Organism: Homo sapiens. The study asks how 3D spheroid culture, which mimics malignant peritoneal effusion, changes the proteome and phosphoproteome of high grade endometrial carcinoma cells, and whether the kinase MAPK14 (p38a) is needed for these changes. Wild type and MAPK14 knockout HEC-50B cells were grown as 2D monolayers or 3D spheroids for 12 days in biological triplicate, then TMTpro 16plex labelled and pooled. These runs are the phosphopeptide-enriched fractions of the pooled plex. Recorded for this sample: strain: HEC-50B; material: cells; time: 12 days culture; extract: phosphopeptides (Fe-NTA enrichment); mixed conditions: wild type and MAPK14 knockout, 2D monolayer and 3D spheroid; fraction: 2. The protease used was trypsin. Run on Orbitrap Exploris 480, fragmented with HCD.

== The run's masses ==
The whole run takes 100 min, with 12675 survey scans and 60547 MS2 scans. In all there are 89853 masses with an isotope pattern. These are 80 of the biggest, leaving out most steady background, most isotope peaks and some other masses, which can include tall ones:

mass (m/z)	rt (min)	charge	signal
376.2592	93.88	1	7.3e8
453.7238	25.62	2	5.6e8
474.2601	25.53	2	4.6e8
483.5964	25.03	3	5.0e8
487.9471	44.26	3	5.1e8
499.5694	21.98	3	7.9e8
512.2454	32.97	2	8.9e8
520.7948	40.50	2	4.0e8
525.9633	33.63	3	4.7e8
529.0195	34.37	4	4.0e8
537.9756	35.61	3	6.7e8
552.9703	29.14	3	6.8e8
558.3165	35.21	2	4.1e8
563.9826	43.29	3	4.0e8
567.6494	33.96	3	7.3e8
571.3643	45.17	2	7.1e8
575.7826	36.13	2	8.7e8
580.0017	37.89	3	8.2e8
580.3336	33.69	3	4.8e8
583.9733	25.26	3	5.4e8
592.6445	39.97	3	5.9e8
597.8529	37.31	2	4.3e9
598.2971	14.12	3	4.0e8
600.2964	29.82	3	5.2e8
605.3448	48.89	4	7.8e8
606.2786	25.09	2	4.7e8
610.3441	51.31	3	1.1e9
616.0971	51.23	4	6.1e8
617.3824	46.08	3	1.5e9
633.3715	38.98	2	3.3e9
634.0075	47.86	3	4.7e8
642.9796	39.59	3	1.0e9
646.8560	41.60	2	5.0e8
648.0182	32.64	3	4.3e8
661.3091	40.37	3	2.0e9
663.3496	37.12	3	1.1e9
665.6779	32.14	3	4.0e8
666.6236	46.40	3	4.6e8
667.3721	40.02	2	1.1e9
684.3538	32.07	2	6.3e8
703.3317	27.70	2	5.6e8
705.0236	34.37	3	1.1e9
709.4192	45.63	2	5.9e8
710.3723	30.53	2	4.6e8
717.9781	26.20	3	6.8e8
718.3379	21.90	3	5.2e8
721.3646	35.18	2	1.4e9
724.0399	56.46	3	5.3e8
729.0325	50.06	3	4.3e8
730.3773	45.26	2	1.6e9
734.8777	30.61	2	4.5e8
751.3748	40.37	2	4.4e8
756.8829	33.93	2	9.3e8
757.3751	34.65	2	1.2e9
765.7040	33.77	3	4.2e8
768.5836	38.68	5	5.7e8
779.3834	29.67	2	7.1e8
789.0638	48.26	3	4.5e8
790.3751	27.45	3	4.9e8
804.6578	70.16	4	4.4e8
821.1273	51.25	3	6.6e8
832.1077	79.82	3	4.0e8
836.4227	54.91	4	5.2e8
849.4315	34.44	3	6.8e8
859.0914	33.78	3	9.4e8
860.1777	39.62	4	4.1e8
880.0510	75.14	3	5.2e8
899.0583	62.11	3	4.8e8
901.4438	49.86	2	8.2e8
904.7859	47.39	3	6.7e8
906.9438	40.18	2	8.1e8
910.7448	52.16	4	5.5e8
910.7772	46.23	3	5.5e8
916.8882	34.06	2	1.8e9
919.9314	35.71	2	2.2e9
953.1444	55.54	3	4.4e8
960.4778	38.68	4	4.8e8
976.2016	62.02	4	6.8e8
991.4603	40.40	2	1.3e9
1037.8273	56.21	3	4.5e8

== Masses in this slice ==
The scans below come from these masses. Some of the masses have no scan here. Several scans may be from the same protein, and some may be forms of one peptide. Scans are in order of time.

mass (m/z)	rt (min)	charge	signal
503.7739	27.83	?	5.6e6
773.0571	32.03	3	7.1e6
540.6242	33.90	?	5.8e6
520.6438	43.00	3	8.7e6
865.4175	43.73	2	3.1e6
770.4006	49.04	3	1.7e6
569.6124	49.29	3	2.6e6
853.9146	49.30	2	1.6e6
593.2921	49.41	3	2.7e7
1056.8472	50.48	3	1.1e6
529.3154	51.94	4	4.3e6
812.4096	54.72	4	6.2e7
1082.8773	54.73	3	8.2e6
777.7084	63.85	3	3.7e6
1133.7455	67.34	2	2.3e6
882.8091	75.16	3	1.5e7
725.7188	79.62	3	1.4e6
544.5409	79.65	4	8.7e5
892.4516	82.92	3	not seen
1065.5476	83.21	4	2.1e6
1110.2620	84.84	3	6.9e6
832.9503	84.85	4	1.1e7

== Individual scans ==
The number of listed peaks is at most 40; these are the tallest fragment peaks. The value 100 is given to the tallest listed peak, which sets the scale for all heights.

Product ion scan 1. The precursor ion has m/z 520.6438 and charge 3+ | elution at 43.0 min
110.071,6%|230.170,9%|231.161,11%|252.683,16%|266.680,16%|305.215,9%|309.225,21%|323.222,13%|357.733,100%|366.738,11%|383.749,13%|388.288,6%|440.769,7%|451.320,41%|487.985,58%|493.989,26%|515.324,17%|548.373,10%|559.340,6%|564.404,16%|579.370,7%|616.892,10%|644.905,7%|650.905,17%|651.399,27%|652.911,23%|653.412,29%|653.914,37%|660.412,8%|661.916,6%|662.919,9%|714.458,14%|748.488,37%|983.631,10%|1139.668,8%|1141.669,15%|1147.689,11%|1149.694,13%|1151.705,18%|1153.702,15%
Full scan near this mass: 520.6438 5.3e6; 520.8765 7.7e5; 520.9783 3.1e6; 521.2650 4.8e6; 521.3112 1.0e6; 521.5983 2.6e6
Fragment ions: 231.161: b(1)++; 266.680: b(2)++; 305.215: tag ion; 323.222: b(3)++; 357.733: b(4)-H3PO4++; 451.320: y(1); 487.985: parent-H3PO4+++; 515.324: b(2)-NH3; 564.404: y(2); 714.458: b(4)-H3PO4; 748.488: y(4)
Match: [+304.2071]-RAIS[+79.9663]PSIK[+304.2071]
Estimated confidence: 99%
Other contenders: none close
Protein: Integrator complex subunit 1 (INTS1, Q8N201)

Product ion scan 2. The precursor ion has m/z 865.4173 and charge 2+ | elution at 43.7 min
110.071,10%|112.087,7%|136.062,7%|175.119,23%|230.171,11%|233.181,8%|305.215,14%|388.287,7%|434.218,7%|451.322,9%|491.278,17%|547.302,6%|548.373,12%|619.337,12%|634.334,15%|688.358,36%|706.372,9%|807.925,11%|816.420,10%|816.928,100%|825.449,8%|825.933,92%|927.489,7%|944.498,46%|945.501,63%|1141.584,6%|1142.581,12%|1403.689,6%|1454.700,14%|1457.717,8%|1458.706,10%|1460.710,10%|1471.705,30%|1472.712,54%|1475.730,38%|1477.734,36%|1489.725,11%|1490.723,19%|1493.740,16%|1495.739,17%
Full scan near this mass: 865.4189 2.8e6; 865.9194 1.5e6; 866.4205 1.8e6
Fragment ions: 112.087: imm(R-NH3); 175.119: y(1); 305.215: tag ion; 434.218: y(3); 491.278: b(2); 547.302: y(4); 619.337: b(3); 634.334: y(5); 688.358: b(4)-H3PO4; 944.498: y(8); 1141.584: y(10)-H3PO4
Match: [+304.2071]-GEQS[+79.9663]PNVSLMQR
Estimated confidence: 99%
Other contenders: none close
Protein: DDB1- and CUL4-associated factor 6 (DCAF6, Q58WW2)

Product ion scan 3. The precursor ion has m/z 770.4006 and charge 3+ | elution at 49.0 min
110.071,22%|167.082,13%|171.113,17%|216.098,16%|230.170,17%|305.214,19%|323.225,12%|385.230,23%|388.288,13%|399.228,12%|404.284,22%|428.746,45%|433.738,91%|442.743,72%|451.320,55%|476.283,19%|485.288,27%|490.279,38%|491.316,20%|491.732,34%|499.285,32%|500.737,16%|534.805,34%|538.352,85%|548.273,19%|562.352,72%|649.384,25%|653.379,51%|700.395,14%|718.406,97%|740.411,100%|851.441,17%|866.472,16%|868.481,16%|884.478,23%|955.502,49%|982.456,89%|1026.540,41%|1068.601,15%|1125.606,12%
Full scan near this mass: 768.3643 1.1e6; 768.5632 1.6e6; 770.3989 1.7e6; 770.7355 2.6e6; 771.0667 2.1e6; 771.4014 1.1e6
Fragment ions: 171.113: internal AV; 216.098: internal SQ; 305.214: tag ion; 404.284: b(1); 451.320: y(1); 491.316: b(2); 538.352: y(2); 562.352: b(3); 649.384: b(4); 653.379: y(3); 718.406: b(5)-H3PO4; 740.411: y(4); 851.441: y(5)-NH3; 955.502: y(6); 982.456: b(7)-H2O; 1026.540: y(7); 1125.606: y(8)
Match: [+304.2071]-VSASS[+79.9663]PSLAVASQSDSK[+304.2071]
Estimated confidence: 98%
Other contenders: none close
Protein: Glucocorticoid receptor (NR3C1, P04150)

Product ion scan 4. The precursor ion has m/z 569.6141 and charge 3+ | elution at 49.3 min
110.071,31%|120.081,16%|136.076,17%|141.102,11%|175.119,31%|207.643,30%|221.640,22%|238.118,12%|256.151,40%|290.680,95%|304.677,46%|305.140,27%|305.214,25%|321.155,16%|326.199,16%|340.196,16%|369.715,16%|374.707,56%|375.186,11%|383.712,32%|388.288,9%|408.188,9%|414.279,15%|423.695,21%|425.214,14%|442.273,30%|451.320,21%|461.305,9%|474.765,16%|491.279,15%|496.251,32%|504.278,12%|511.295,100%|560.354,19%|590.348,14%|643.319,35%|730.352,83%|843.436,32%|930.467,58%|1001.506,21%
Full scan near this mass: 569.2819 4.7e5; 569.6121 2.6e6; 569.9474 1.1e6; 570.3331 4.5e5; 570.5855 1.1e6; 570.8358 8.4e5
Fragment ions: 110.071: imm(H); 120.081: imm(F); 136.076: imm(Y); 175.119: y(1); 221.640: b(1)++; 256.151: b(2)-H3PO4++; 304.677: b(3)-H3PO4++; 305.140: b(2)++; 305.214: tag ion; 321.155: y(2)-NH3; 340.196: b(4)-H3PO4++; 383.712: b(5)-H3PO4++; 408.188: y(3)-NH3; 414.279: a(1); 423.695: b(5)-H2O++; 425.214: y(3); 442.273: b(1); 496.251: y(4); 511.295: b(2)-H3PO4; 643.319: y(5); 730.352: y(6); 843.436: y(7); 930.467: y(8); 1001.506: y(9)
Match: [+304.2071]-HS[+79.9663]PASLSFASYR
Estimated confidence: 99%
Other contenders: none close
Protein: Protein mono-ADP-ribosyltransferase PARP4 (PARP4, Q9UKK3)

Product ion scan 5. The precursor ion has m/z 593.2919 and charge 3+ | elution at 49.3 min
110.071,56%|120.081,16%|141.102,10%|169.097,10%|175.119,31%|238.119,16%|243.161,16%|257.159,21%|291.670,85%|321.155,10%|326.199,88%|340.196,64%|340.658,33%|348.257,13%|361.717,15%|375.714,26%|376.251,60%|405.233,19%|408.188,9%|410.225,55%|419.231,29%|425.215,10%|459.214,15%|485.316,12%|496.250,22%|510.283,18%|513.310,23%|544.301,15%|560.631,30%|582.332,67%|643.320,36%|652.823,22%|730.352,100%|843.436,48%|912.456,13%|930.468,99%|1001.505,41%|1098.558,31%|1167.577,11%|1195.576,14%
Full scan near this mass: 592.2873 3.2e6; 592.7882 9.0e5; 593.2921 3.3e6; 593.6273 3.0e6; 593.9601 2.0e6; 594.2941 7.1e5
Relative to scan 4, this peptide measures about 71.03 Da heavier. Shared peaks include scan 4's y(1), y(3), y(4), y(5), y(6), y(7), y(8) and y(9). Moved by the same mass, divided by the ion's charge: scan 4's b(1) to 513.310 (b(2) here), b(1)++ to 257.159 (b(2)++ here), b(2)++ to 340.658 (b(3)++ here).
Fragment ions: 110.071: imm(H); 120.081: imm(F); 141.102: internal PA-CO; 169.097: internal PA; 175.119: y(1); 257.159: b(2)++; 291.670: b(3)-H3PO4++; 321.155: y(2)-NH3; 340.196: b(4)-H3PO4++; 340.658: b(3)++; 348.257: a(1); 375.714: b(5)-H3PO4++; 376.251: b(1); 408.188: y(3)-NH3; 419.231: b(6)-H3PO4++; 425.215: y(3); 459.214: b(6)-H2O++; 485.316: a(2); 496.250: y(4); 513.310: b(2); 560.631: parent-H3PO4+++; 582.332: b(3)-H3PO4; 643.320: y(5); 652.823: y(12)-H3PO4++; 730.352: y(6); 843.436: y(7); 912.456: y(8)-H2O; 930.468: y(8); 1001.505: y(9); 1098.558: y(10); 1167.577: y(11)-H3PO4
Match: [+304.2071]-AHS[+79.9663]PASLSFASYR
Estimated confidence: 99%
Other contenders: none close
Protein: Protein mono-ADP-ribosyltransferase PARP4 (PARP4, Q9UKK3)

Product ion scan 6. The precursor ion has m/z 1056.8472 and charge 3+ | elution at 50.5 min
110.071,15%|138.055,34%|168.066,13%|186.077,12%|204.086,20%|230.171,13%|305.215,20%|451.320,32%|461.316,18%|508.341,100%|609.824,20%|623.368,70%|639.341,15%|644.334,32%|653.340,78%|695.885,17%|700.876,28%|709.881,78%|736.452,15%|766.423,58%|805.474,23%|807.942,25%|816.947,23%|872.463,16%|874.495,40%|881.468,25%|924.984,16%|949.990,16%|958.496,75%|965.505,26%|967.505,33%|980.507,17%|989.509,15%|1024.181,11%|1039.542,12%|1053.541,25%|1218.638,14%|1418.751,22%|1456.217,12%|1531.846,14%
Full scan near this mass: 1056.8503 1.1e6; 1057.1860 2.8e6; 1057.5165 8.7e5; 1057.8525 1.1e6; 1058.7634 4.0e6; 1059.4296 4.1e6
Fragment ions: 305.215: tag ion; 451.320: y(1); 461.316: b(1); 508.341: y(2); 609.824: b(9)++; 623.368: y(3); 644.334: b(10)-H2O++; 653.340: b(10)++; 700.876: b(11)-H2O++; 709.881: b(11)++; 736.452: y(4); 766.423: b(12)++; 805.474: y(5)-H3PO4; 807.942: b(13)-H2O++; 816.947: b(13)++; 872.463: b(14)-H2O++; 881.468: b(14)++; 924.984: b(15)++; 965.505: y(6)-H3PO4; 980.507: b(16)-H2O++; 989.509: b(16)++; 1053.541: b(17)++; 1218.638: b(9); 1418.751: b(11); 1531.846: b(12)
Match: [+304.2071]-RPSPSSQSSSLLTESEQC[+57.0215]S[+79.9663]LDGK[+304.2071]
Estimated confidence: 99%
Other contenders: none close
Protein: Endoribonuclease ZC3H12A (ZC3H12A, Q5D1E8)

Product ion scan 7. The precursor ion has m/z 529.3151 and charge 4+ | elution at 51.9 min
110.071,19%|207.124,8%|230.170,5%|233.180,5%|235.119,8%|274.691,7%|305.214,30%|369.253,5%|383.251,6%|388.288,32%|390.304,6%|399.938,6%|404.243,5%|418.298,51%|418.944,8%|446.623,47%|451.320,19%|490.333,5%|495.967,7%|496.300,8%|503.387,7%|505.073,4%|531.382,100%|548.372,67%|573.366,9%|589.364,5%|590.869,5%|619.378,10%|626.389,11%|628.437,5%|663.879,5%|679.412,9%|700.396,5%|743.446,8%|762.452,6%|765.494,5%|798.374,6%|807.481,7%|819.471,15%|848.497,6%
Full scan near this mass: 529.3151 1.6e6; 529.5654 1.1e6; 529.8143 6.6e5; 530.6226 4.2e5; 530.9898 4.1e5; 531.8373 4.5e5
Fragment ions: 110.071: imm(H); 207.124: internal PH-CO; 235.119: internal PH; 274.691: y(2)++; 305.214: tag ion; 383.251: b(4)++; 390.304: a(1); 399.938: b(5)+++; 418.298: b(1); 418.944: b(6)+++; 451.320: y(1); 490.333: internal K[+304.2071]G; 503.387: a(2); 531.382: b(2); 548.372: y(2); 626.389: y(6)-H3PO4++; 628.437: b(3); 679.412: y(3); 743.446: y(8)-H3PO4++; 762.452: y(4)-H3PO4; 765.494: b(4); 819.471: y(5)-H3PO4
Match: [+304.2071]-LIPHK[+304.2071]GT[+79.9663]MPK[+304.2071]
Estimated confidence: 99%
Other contenders: none close
Protein: Protein mono-ADP-ribosyltransferase PARP4 (PARP4, Q9UKK3)

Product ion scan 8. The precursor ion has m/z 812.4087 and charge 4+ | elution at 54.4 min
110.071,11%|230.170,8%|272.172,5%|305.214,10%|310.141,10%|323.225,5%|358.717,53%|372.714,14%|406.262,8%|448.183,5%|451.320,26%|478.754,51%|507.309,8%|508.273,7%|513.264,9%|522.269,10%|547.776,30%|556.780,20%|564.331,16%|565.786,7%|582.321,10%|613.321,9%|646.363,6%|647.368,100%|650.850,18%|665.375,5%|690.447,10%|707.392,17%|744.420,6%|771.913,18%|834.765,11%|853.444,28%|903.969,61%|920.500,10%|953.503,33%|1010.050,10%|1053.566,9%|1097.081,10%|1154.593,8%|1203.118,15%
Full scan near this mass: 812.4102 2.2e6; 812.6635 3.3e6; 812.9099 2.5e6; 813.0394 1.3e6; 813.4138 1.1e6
Fragment ions: 110.071: imm(H); 305.214: tag ion; 310.141: internal PPD; 406.262: b(1); 451.320: y(1); 507.309: b(2); 564.331: b(3); 582.321: y(7)++; 647.368: b(4)-H3PO4; 650.850: y(8)++; 707.392: y(9)++; 744.420: b(5)-H3PO4; 771.913: y(10)++; 834.765: y(19)+++; 853.444: y(11)++; 903.969: y(12)++; 920.500: y(5); 953.503: y(13)++; 1010.050: y(14)++; 1053.566: y(15)++; 1097.081: y(16)++; 1154.593: y(17)++; 1203.118: y(18)++
Match: [+304.2071]-TTGT[+79.9663]PPDSSLVTYELHSRPEQDK[+304.2071]
Estimated confidence: 98%
Other contenders: none close
Protein: Dynactin subunit 2 (DCTN2, Q13561)

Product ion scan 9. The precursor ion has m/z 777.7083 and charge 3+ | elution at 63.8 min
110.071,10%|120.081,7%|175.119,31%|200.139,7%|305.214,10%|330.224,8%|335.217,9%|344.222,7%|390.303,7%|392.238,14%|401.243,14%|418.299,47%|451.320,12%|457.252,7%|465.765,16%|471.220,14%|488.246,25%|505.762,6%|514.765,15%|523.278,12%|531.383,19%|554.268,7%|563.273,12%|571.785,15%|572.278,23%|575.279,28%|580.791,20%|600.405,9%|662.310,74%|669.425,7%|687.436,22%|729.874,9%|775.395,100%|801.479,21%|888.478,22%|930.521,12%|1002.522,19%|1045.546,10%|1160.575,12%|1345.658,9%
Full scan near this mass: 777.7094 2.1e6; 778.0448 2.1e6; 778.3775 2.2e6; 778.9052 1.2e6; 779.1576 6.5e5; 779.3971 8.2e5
Fragment ions: 175.119: y(1); 305.214: tag ion; 390.303: a(1); 418.299: b(1); 471.220: y(4)-NH3; 488.246: y(4); 531.383: b(2); 575.279: y(5); 600.405: b(3)-H3PO4; 662.310: y(6); 687.436: b(4)-H3PO4; 775.395: y(7); 801.479: b(5)-H3PO4; 888.478: y(8); 930.521: b(6)-H3PO4; 1002.522: y(9); 1045.546: b(7)-H3PO4; 1160.575: b(8)-H3PO4; 1345.658: b(10)-H3PO4
Match: [+304.2071]-LLS[+79.9663]SNEDDANILSSPTDR
Estimated confidence: 65%
Other contenders: [+304.2071]-LLSS[+79.9663]NEDDANILSSPTDR, 35%
Protein: Mediator of RNA polymerase II transcription subunit 24 (MED24, O75448)

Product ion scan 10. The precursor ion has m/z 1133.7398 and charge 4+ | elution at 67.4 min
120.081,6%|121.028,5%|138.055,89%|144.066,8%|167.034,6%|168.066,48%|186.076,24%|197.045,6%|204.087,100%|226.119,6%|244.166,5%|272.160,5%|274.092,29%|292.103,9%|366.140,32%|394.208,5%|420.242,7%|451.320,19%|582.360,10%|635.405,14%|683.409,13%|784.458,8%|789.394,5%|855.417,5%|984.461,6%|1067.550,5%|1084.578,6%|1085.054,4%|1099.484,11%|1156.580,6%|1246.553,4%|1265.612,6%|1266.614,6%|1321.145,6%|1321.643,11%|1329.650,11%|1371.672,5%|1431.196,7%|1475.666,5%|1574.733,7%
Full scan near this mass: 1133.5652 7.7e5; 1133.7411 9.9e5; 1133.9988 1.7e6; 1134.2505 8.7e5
Fragment ions: 120.081: imm(F); 138.055: ox HexNAc fragment; 144.066: ox HexNAc fragment; 168.066: ox HexNAc-2H2O; 186.076: ox HexNAc-H2O; 204.087: ox HexNAc; 274.092: ox NeuAc-H2O; 292.103: ox NeuAc; 366.140: ox HexHexNAc; 420.242: b(1); 451.320: y(1); 582.360: y(2); 683.409: y(3); 784.458: y(4); 855.417: b(5); 984.461: b(6); 1067.550: y(6)-NH3; 1084.578: y(6); 1099.484: b(7); 1246.553: b(8); 1329.650: Y0++; 1431.196: Y1++; 1475.666: b(10); 1574.733: b(11)
Match: [+304.2071]-DYGSQEDFTQVWN[+1872.6505]TTMK[+304.2071] picked at isotope +1
Estimated confidence: 90%
Other contenders: none close
Protein: Tetraspanin-1 (TSPAN1, O60635)

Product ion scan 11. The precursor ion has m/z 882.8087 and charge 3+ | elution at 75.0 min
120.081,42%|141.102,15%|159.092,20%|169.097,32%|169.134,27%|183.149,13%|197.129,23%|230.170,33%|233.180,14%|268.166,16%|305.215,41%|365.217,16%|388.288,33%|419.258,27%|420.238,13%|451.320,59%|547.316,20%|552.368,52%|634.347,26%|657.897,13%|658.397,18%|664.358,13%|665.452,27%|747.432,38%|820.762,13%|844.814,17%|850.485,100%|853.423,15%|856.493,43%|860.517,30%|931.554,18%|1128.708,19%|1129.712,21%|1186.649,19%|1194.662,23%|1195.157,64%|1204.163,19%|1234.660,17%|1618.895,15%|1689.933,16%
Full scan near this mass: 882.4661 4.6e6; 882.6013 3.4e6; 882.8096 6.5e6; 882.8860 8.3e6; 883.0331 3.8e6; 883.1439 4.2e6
Fragment ions: 159.092: imm(W); 305.215: tag ion; 419.258: b(1); 451.320: y(1); 547.316: b(2); 634.347: b(3); 657.897: y(8)-H3PO4++; 658.397: y(8)-H3PO4++ isotope; 747.432: b(4); 860.517: b(5); 931.554: b(6); 1128.708: y(7)-H3PO4; 1129.712: y(7)-H3PO4 isotope; 1234.660: b(9)
Match: [+304.2071]-NQSLLASSEWPELRLS[+79.9663]K[+304.2071]
Estimated confidence: 99%
Other contenders: none close
Protein: Protein mono-ADP-ribosyltransferase PARP4 (PARP4, Q9UKK3)

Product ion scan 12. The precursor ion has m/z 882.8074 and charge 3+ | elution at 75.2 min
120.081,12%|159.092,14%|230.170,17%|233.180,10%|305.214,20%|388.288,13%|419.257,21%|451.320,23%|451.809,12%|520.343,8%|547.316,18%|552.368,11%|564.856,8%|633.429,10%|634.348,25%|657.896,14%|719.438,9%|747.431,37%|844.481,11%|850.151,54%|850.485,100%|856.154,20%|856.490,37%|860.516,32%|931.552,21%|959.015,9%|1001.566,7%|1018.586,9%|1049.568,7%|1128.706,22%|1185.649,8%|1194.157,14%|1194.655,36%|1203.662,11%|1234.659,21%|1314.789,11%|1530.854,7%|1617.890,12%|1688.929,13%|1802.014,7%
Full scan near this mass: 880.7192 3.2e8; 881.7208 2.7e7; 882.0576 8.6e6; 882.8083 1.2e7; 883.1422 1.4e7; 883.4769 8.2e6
The same precursor as scan 11 and at about the same time. Shared peaks include scan 11's b(1), b(2), b(3), b(4), b(5), b(6), b(9) and y(1).
Fragment ions: 159.092: imm(W); 305.214: tag ion; 419.257: b(1); 451.320: y(1); 451.809: y(5)-H3PO4++; 520.343: y(2)-H3PO4; 547.316: b(2); 564.856: y(7)-H3PO4++; 633.429: y(3)-H3PO4; 634.348: b(3); 657.896: y(8)-H3PO4++; 719.438: a(4); 747.431: b(4); 850.151: parent-H3PO4+++; 850.485: parent-H3PO4+++ isotope; 860.516: b(5); 931.552: b(6); 1001.566: b(7)-NH3; 1018.586: b(7); 1049.568: b(16)-H3PO4++; 1128.706: y(7)-H3PO4; 1234.659: b(9); 1314.789: y(8)-H3PO4; 1530.854: y(10)-H3PO4; 1617.890: y(11)-H3PO4; 1688.929: y(12)-H3PO4; 1802.014: y(13)-H3PO4
Match: [+304.2071]-NQSLLASSEWPELRLS[+79.9663]K[+304.2071]
Estimated confidence: 99%
Other contenders: none close
Protein: Protein mono-ADP-ribosyltransferase PARP4 (PARP4, Q9UKK3)

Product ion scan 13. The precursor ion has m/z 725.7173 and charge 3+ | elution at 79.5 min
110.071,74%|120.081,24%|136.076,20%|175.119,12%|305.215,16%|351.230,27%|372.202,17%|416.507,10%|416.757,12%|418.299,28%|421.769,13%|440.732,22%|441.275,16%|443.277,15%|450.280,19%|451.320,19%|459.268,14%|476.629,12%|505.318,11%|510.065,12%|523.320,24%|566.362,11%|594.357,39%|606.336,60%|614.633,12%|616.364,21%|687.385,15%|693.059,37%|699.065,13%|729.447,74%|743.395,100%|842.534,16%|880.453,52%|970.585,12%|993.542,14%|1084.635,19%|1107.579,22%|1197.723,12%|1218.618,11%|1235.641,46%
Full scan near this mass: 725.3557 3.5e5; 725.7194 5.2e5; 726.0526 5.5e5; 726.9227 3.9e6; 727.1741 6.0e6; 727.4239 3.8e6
Fragment ions: 110.071: imm(H); 120.081: imm(F); 175.119: y(1); 305.215: tag ion; 372.202: y(6)++; 418.299: b(1); 440.732: y(7)++; 459.268: y(4); 606.336: y(5); 616.364: b(3)-H3PO4; 693.059: parent-H3PO4+++; 729.447: b(4)-H3PO4; 743.395: y(6); 842.534: b(5)-H3PO4; 880.453: y(7); 970.585: b(7)-H3PO4; 993.542: y(8); 1084.635: b(8)-H3PO4; 1107.579: y(9); 1197.723: b(9)-H3PO4; 1218.618: y(11)-NH3; 1235.641: y(11)
Match: [+304.2071]-IES[+79.9663]LIGANLHHFNLGR
Estimated confidence: 99%
Other contenders: none close
Protein: Integral membrane protein DGCR2/IDD (DGCR2, P98153)

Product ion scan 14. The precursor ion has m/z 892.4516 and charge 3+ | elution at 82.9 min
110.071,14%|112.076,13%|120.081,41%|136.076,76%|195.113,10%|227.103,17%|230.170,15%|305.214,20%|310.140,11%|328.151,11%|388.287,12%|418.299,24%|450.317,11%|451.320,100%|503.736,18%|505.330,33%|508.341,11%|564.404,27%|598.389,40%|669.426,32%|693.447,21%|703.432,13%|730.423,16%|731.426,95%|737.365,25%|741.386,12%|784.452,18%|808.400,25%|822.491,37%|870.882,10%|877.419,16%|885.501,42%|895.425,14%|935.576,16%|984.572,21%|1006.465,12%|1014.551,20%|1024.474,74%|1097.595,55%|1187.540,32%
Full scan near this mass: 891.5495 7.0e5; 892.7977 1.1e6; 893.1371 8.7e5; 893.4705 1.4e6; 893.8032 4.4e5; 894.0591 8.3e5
Fragment ions: 120.081: imm(F); 136.076: imm(Y); 305.214: tag ion; 451.320: y(1); 564.404: y(2); 693.447: y(3); 737.365: b(4); 808.400: b(5); 822.491: y(4); 877.419: b(6)-H2O; 895.425: b(6); 935.576: y(5); 1006.465: b(7)-H2O; 1024.474: b(7); 1187.540: b(8)
Match: [+304.2071]-TSEDASEYFENYIEELK[+304.2071]
Estimated confidence: 90%
Other contenders: none close
Protein: Protein mono-ADP-ribosyltransferase PARP4 (PARP4, Q9UKK3)

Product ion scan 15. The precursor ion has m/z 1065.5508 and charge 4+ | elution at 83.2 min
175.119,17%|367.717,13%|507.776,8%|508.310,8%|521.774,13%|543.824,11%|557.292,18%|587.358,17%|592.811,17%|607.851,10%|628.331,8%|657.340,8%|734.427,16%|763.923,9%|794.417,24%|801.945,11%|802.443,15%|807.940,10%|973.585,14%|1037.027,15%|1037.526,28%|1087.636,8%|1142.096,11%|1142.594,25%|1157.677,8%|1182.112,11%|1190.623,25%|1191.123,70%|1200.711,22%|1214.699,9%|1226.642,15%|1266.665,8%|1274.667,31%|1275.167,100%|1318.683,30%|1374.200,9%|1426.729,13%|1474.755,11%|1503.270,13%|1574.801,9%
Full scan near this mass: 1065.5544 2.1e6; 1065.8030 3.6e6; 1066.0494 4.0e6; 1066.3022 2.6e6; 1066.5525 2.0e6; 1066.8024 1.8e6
Fragment ions: 175.119: y(1); 367.717: b(4)-H3PO4++; 508.310: b(7)-H3PO4++; 521.774: b(6)++; 543.824: b(8)-H3PO4++; 557.292: b(7)++; 587.358: b(3)-H3PO4; 592.811: b(8)++; 607.851: b(10)-H3PO4++; 628.331: b(9)++; 657.340: a(3); 734.427: b(4)-H3PO4; 763.923: b(13)-H3PO4++; 801.945: y(14)++; 802.443: y(14)++ isotope; 973.585: y(9); 1037.027: y(18)++; 1037.526: b(18)++; 1087.636: y(10); 1142.096: y(20)++; 1142.594: b(20)++; 1157.677: b(9)-H3PO4; 1182.112: y(21)-NH3++; 1190.623: y(21)++; 1200.711: y(11); 1214.699: b(10)-H3PO4; 1274.667: y(23)++
Match: [+304.2071]-RGS[+79.9663]FPLAAAGPSQSPAPPLPEEDRMDLNPSFLGIALR
Estimated confidence: 99%
Other contenders: none close
Protein: Polyisoprenoid diphosphate/phosphate phosphohydrolase PLPP6 (PLPP6, Q8IY26)

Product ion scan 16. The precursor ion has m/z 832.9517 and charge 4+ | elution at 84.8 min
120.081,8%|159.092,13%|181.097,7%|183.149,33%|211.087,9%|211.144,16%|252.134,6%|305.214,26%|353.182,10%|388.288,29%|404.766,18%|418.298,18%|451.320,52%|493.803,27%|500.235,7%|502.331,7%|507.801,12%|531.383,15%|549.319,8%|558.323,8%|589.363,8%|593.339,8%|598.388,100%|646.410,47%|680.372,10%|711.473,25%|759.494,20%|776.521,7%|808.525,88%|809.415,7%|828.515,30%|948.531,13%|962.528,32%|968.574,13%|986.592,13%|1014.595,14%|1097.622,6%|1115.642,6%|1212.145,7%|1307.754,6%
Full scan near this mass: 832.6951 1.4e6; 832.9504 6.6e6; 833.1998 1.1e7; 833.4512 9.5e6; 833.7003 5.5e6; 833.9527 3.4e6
Fragment ions: 120.081: imm(F); 159.092: imm(W); 183.149: internal PL-CO; 211.144: internal PL; 305.214: tag ion; 404.766: y(4)++; 418.298: b(1); 451.320: y(1); 500.235: internal PTATE; 531.383: b(2); 593.339: internal C[+57.0215]K[+304.2071]; 598.388: y(2); 646.410: b(3); 680.372: internal SC[+57.0215]K[+304.2071]; 711.473: y(3); 759.494: b(4); 808.525: y(4); 809.415: internal ESC[+57.0215]K[+304.2071]; 828.515: b(5)-H3PO4; 962.528: b(11)-H3PO4++; 1014.595: b(6)-H3PO4; 1115.642: b(7)-H3PO4; 1212.145: b(16)-H3PO4++; 1307.754: y(9)
Match: [+304.2071]-LLDLS[+79.9663]WTESC[+57.0215]K[+304.2071]PTATEPLFK[+304.2071]
Estimated confidence: 95%
Other contenders: none close
Protein: Protein mono-ADP-ribosyltransferase PARP4 (PARP4, Q9UKK3)

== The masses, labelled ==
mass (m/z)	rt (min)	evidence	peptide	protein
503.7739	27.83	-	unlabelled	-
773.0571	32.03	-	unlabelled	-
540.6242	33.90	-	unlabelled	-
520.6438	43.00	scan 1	[+304.2071]-RAIS[+79.9663]PSIK[+304.2071]	INTS1
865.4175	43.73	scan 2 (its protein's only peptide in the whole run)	[+304.2071]-GEQS[+79.9663]PNVSLMQR	DCAF6 (rests on one peptide)
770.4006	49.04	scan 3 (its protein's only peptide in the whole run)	[+304.2071]-VSASS[+79.9663]PSLAVASQSDSK[+304.2071]	NR3C1 (rests on one peptide)
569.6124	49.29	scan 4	[+304.2071]-HS[+79.9663]PASLSFASYR	PARP4
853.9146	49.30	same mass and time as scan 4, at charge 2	[+304.2071]-HS[+79.9663]PASLSFASYR	PARP4
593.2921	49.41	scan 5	[+304.2071]-AHS[+79.9663]PASLSFASYR	PARP4
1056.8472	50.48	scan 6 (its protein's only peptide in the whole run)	[+304.2071]-RPSPSSQSSSLLTESEQC[+57.0215]S[+79.9663]LDGK[+304.2071]	ZC3H12A (rests on one peptide)
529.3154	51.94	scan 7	[+304.2071]-LIPHK[+304.2071]GT[+79.9663]MPK[+304.2071]	PARP4
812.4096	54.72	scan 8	[+304.2071]-TTGT[+79.9663]PPDSSLVTYELHSRPEQDK[+304.2071]	DCTN2
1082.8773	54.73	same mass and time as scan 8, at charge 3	[+304.2071]-TTGT[+79.9663]PPDSSLVTYELHSRPEQDK[+304.2071]	DCTN2
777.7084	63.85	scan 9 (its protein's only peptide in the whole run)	[+304.2071]-LLS[+79.9663]SNEDDANILSSPTDR (site uncertain)	MED24 (rests on one peptide)
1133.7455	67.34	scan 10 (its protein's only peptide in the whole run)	[+304.2071]-DYGSQEDFTQVWN[+1872.6505]TTMK[+304.2071] picked at isotope +1	TSPAN1 (rests on one peptide)
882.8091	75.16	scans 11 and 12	[+304.2071]-NQSLLASSEWPELRLS[+79.9663]K[+304.2071]	PARP4
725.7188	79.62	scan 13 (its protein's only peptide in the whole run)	[+304.2071]-IES[+79.9663]LIGANLHHFNLGR	DGCR2 (rests on one peptide)
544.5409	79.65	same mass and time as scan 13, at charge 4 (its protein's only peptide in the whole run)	[+304.2071]-IES[+79.9663]LIGANLHHFNLGR	DGCR2 (rests on one peptide)
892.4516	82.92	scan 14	[+304.2071]-TSEDASEYFENYIEELK[+304.2071]	PARP4
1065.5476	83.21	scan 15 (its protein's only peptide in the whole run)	[+304.2071]-RGS[+79.9663]FPLAAAGPSQSPAPPLPEEDRMDLNPSFLGIALR	PLPP6 (rests on one peptide)
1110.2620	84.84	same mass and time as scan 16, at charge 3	[+304.2071]-LLDLS[+79.9663]WTESC[+57.0215]K[+304.2071]PTATEPLFK[+304.2071]	PARP4
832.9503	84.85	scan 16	[+304.2071]-LLDLS[+79.9663]WTESC[+57.0215]K[+304.2071]PTATEPLFK[+304.2071]	PARP4

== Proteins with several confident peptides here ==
- Scans 4, 5, 7, 11, 12, 14 and 16: 6 peptides of Protein mono-ADP-ribosyltransferase PARP4 (PARP4, Q9UKK3). These scans cover residues 207-223, 327-336, 1221-1237, 1284-1303 and 1333-1345 of its 1724 residues.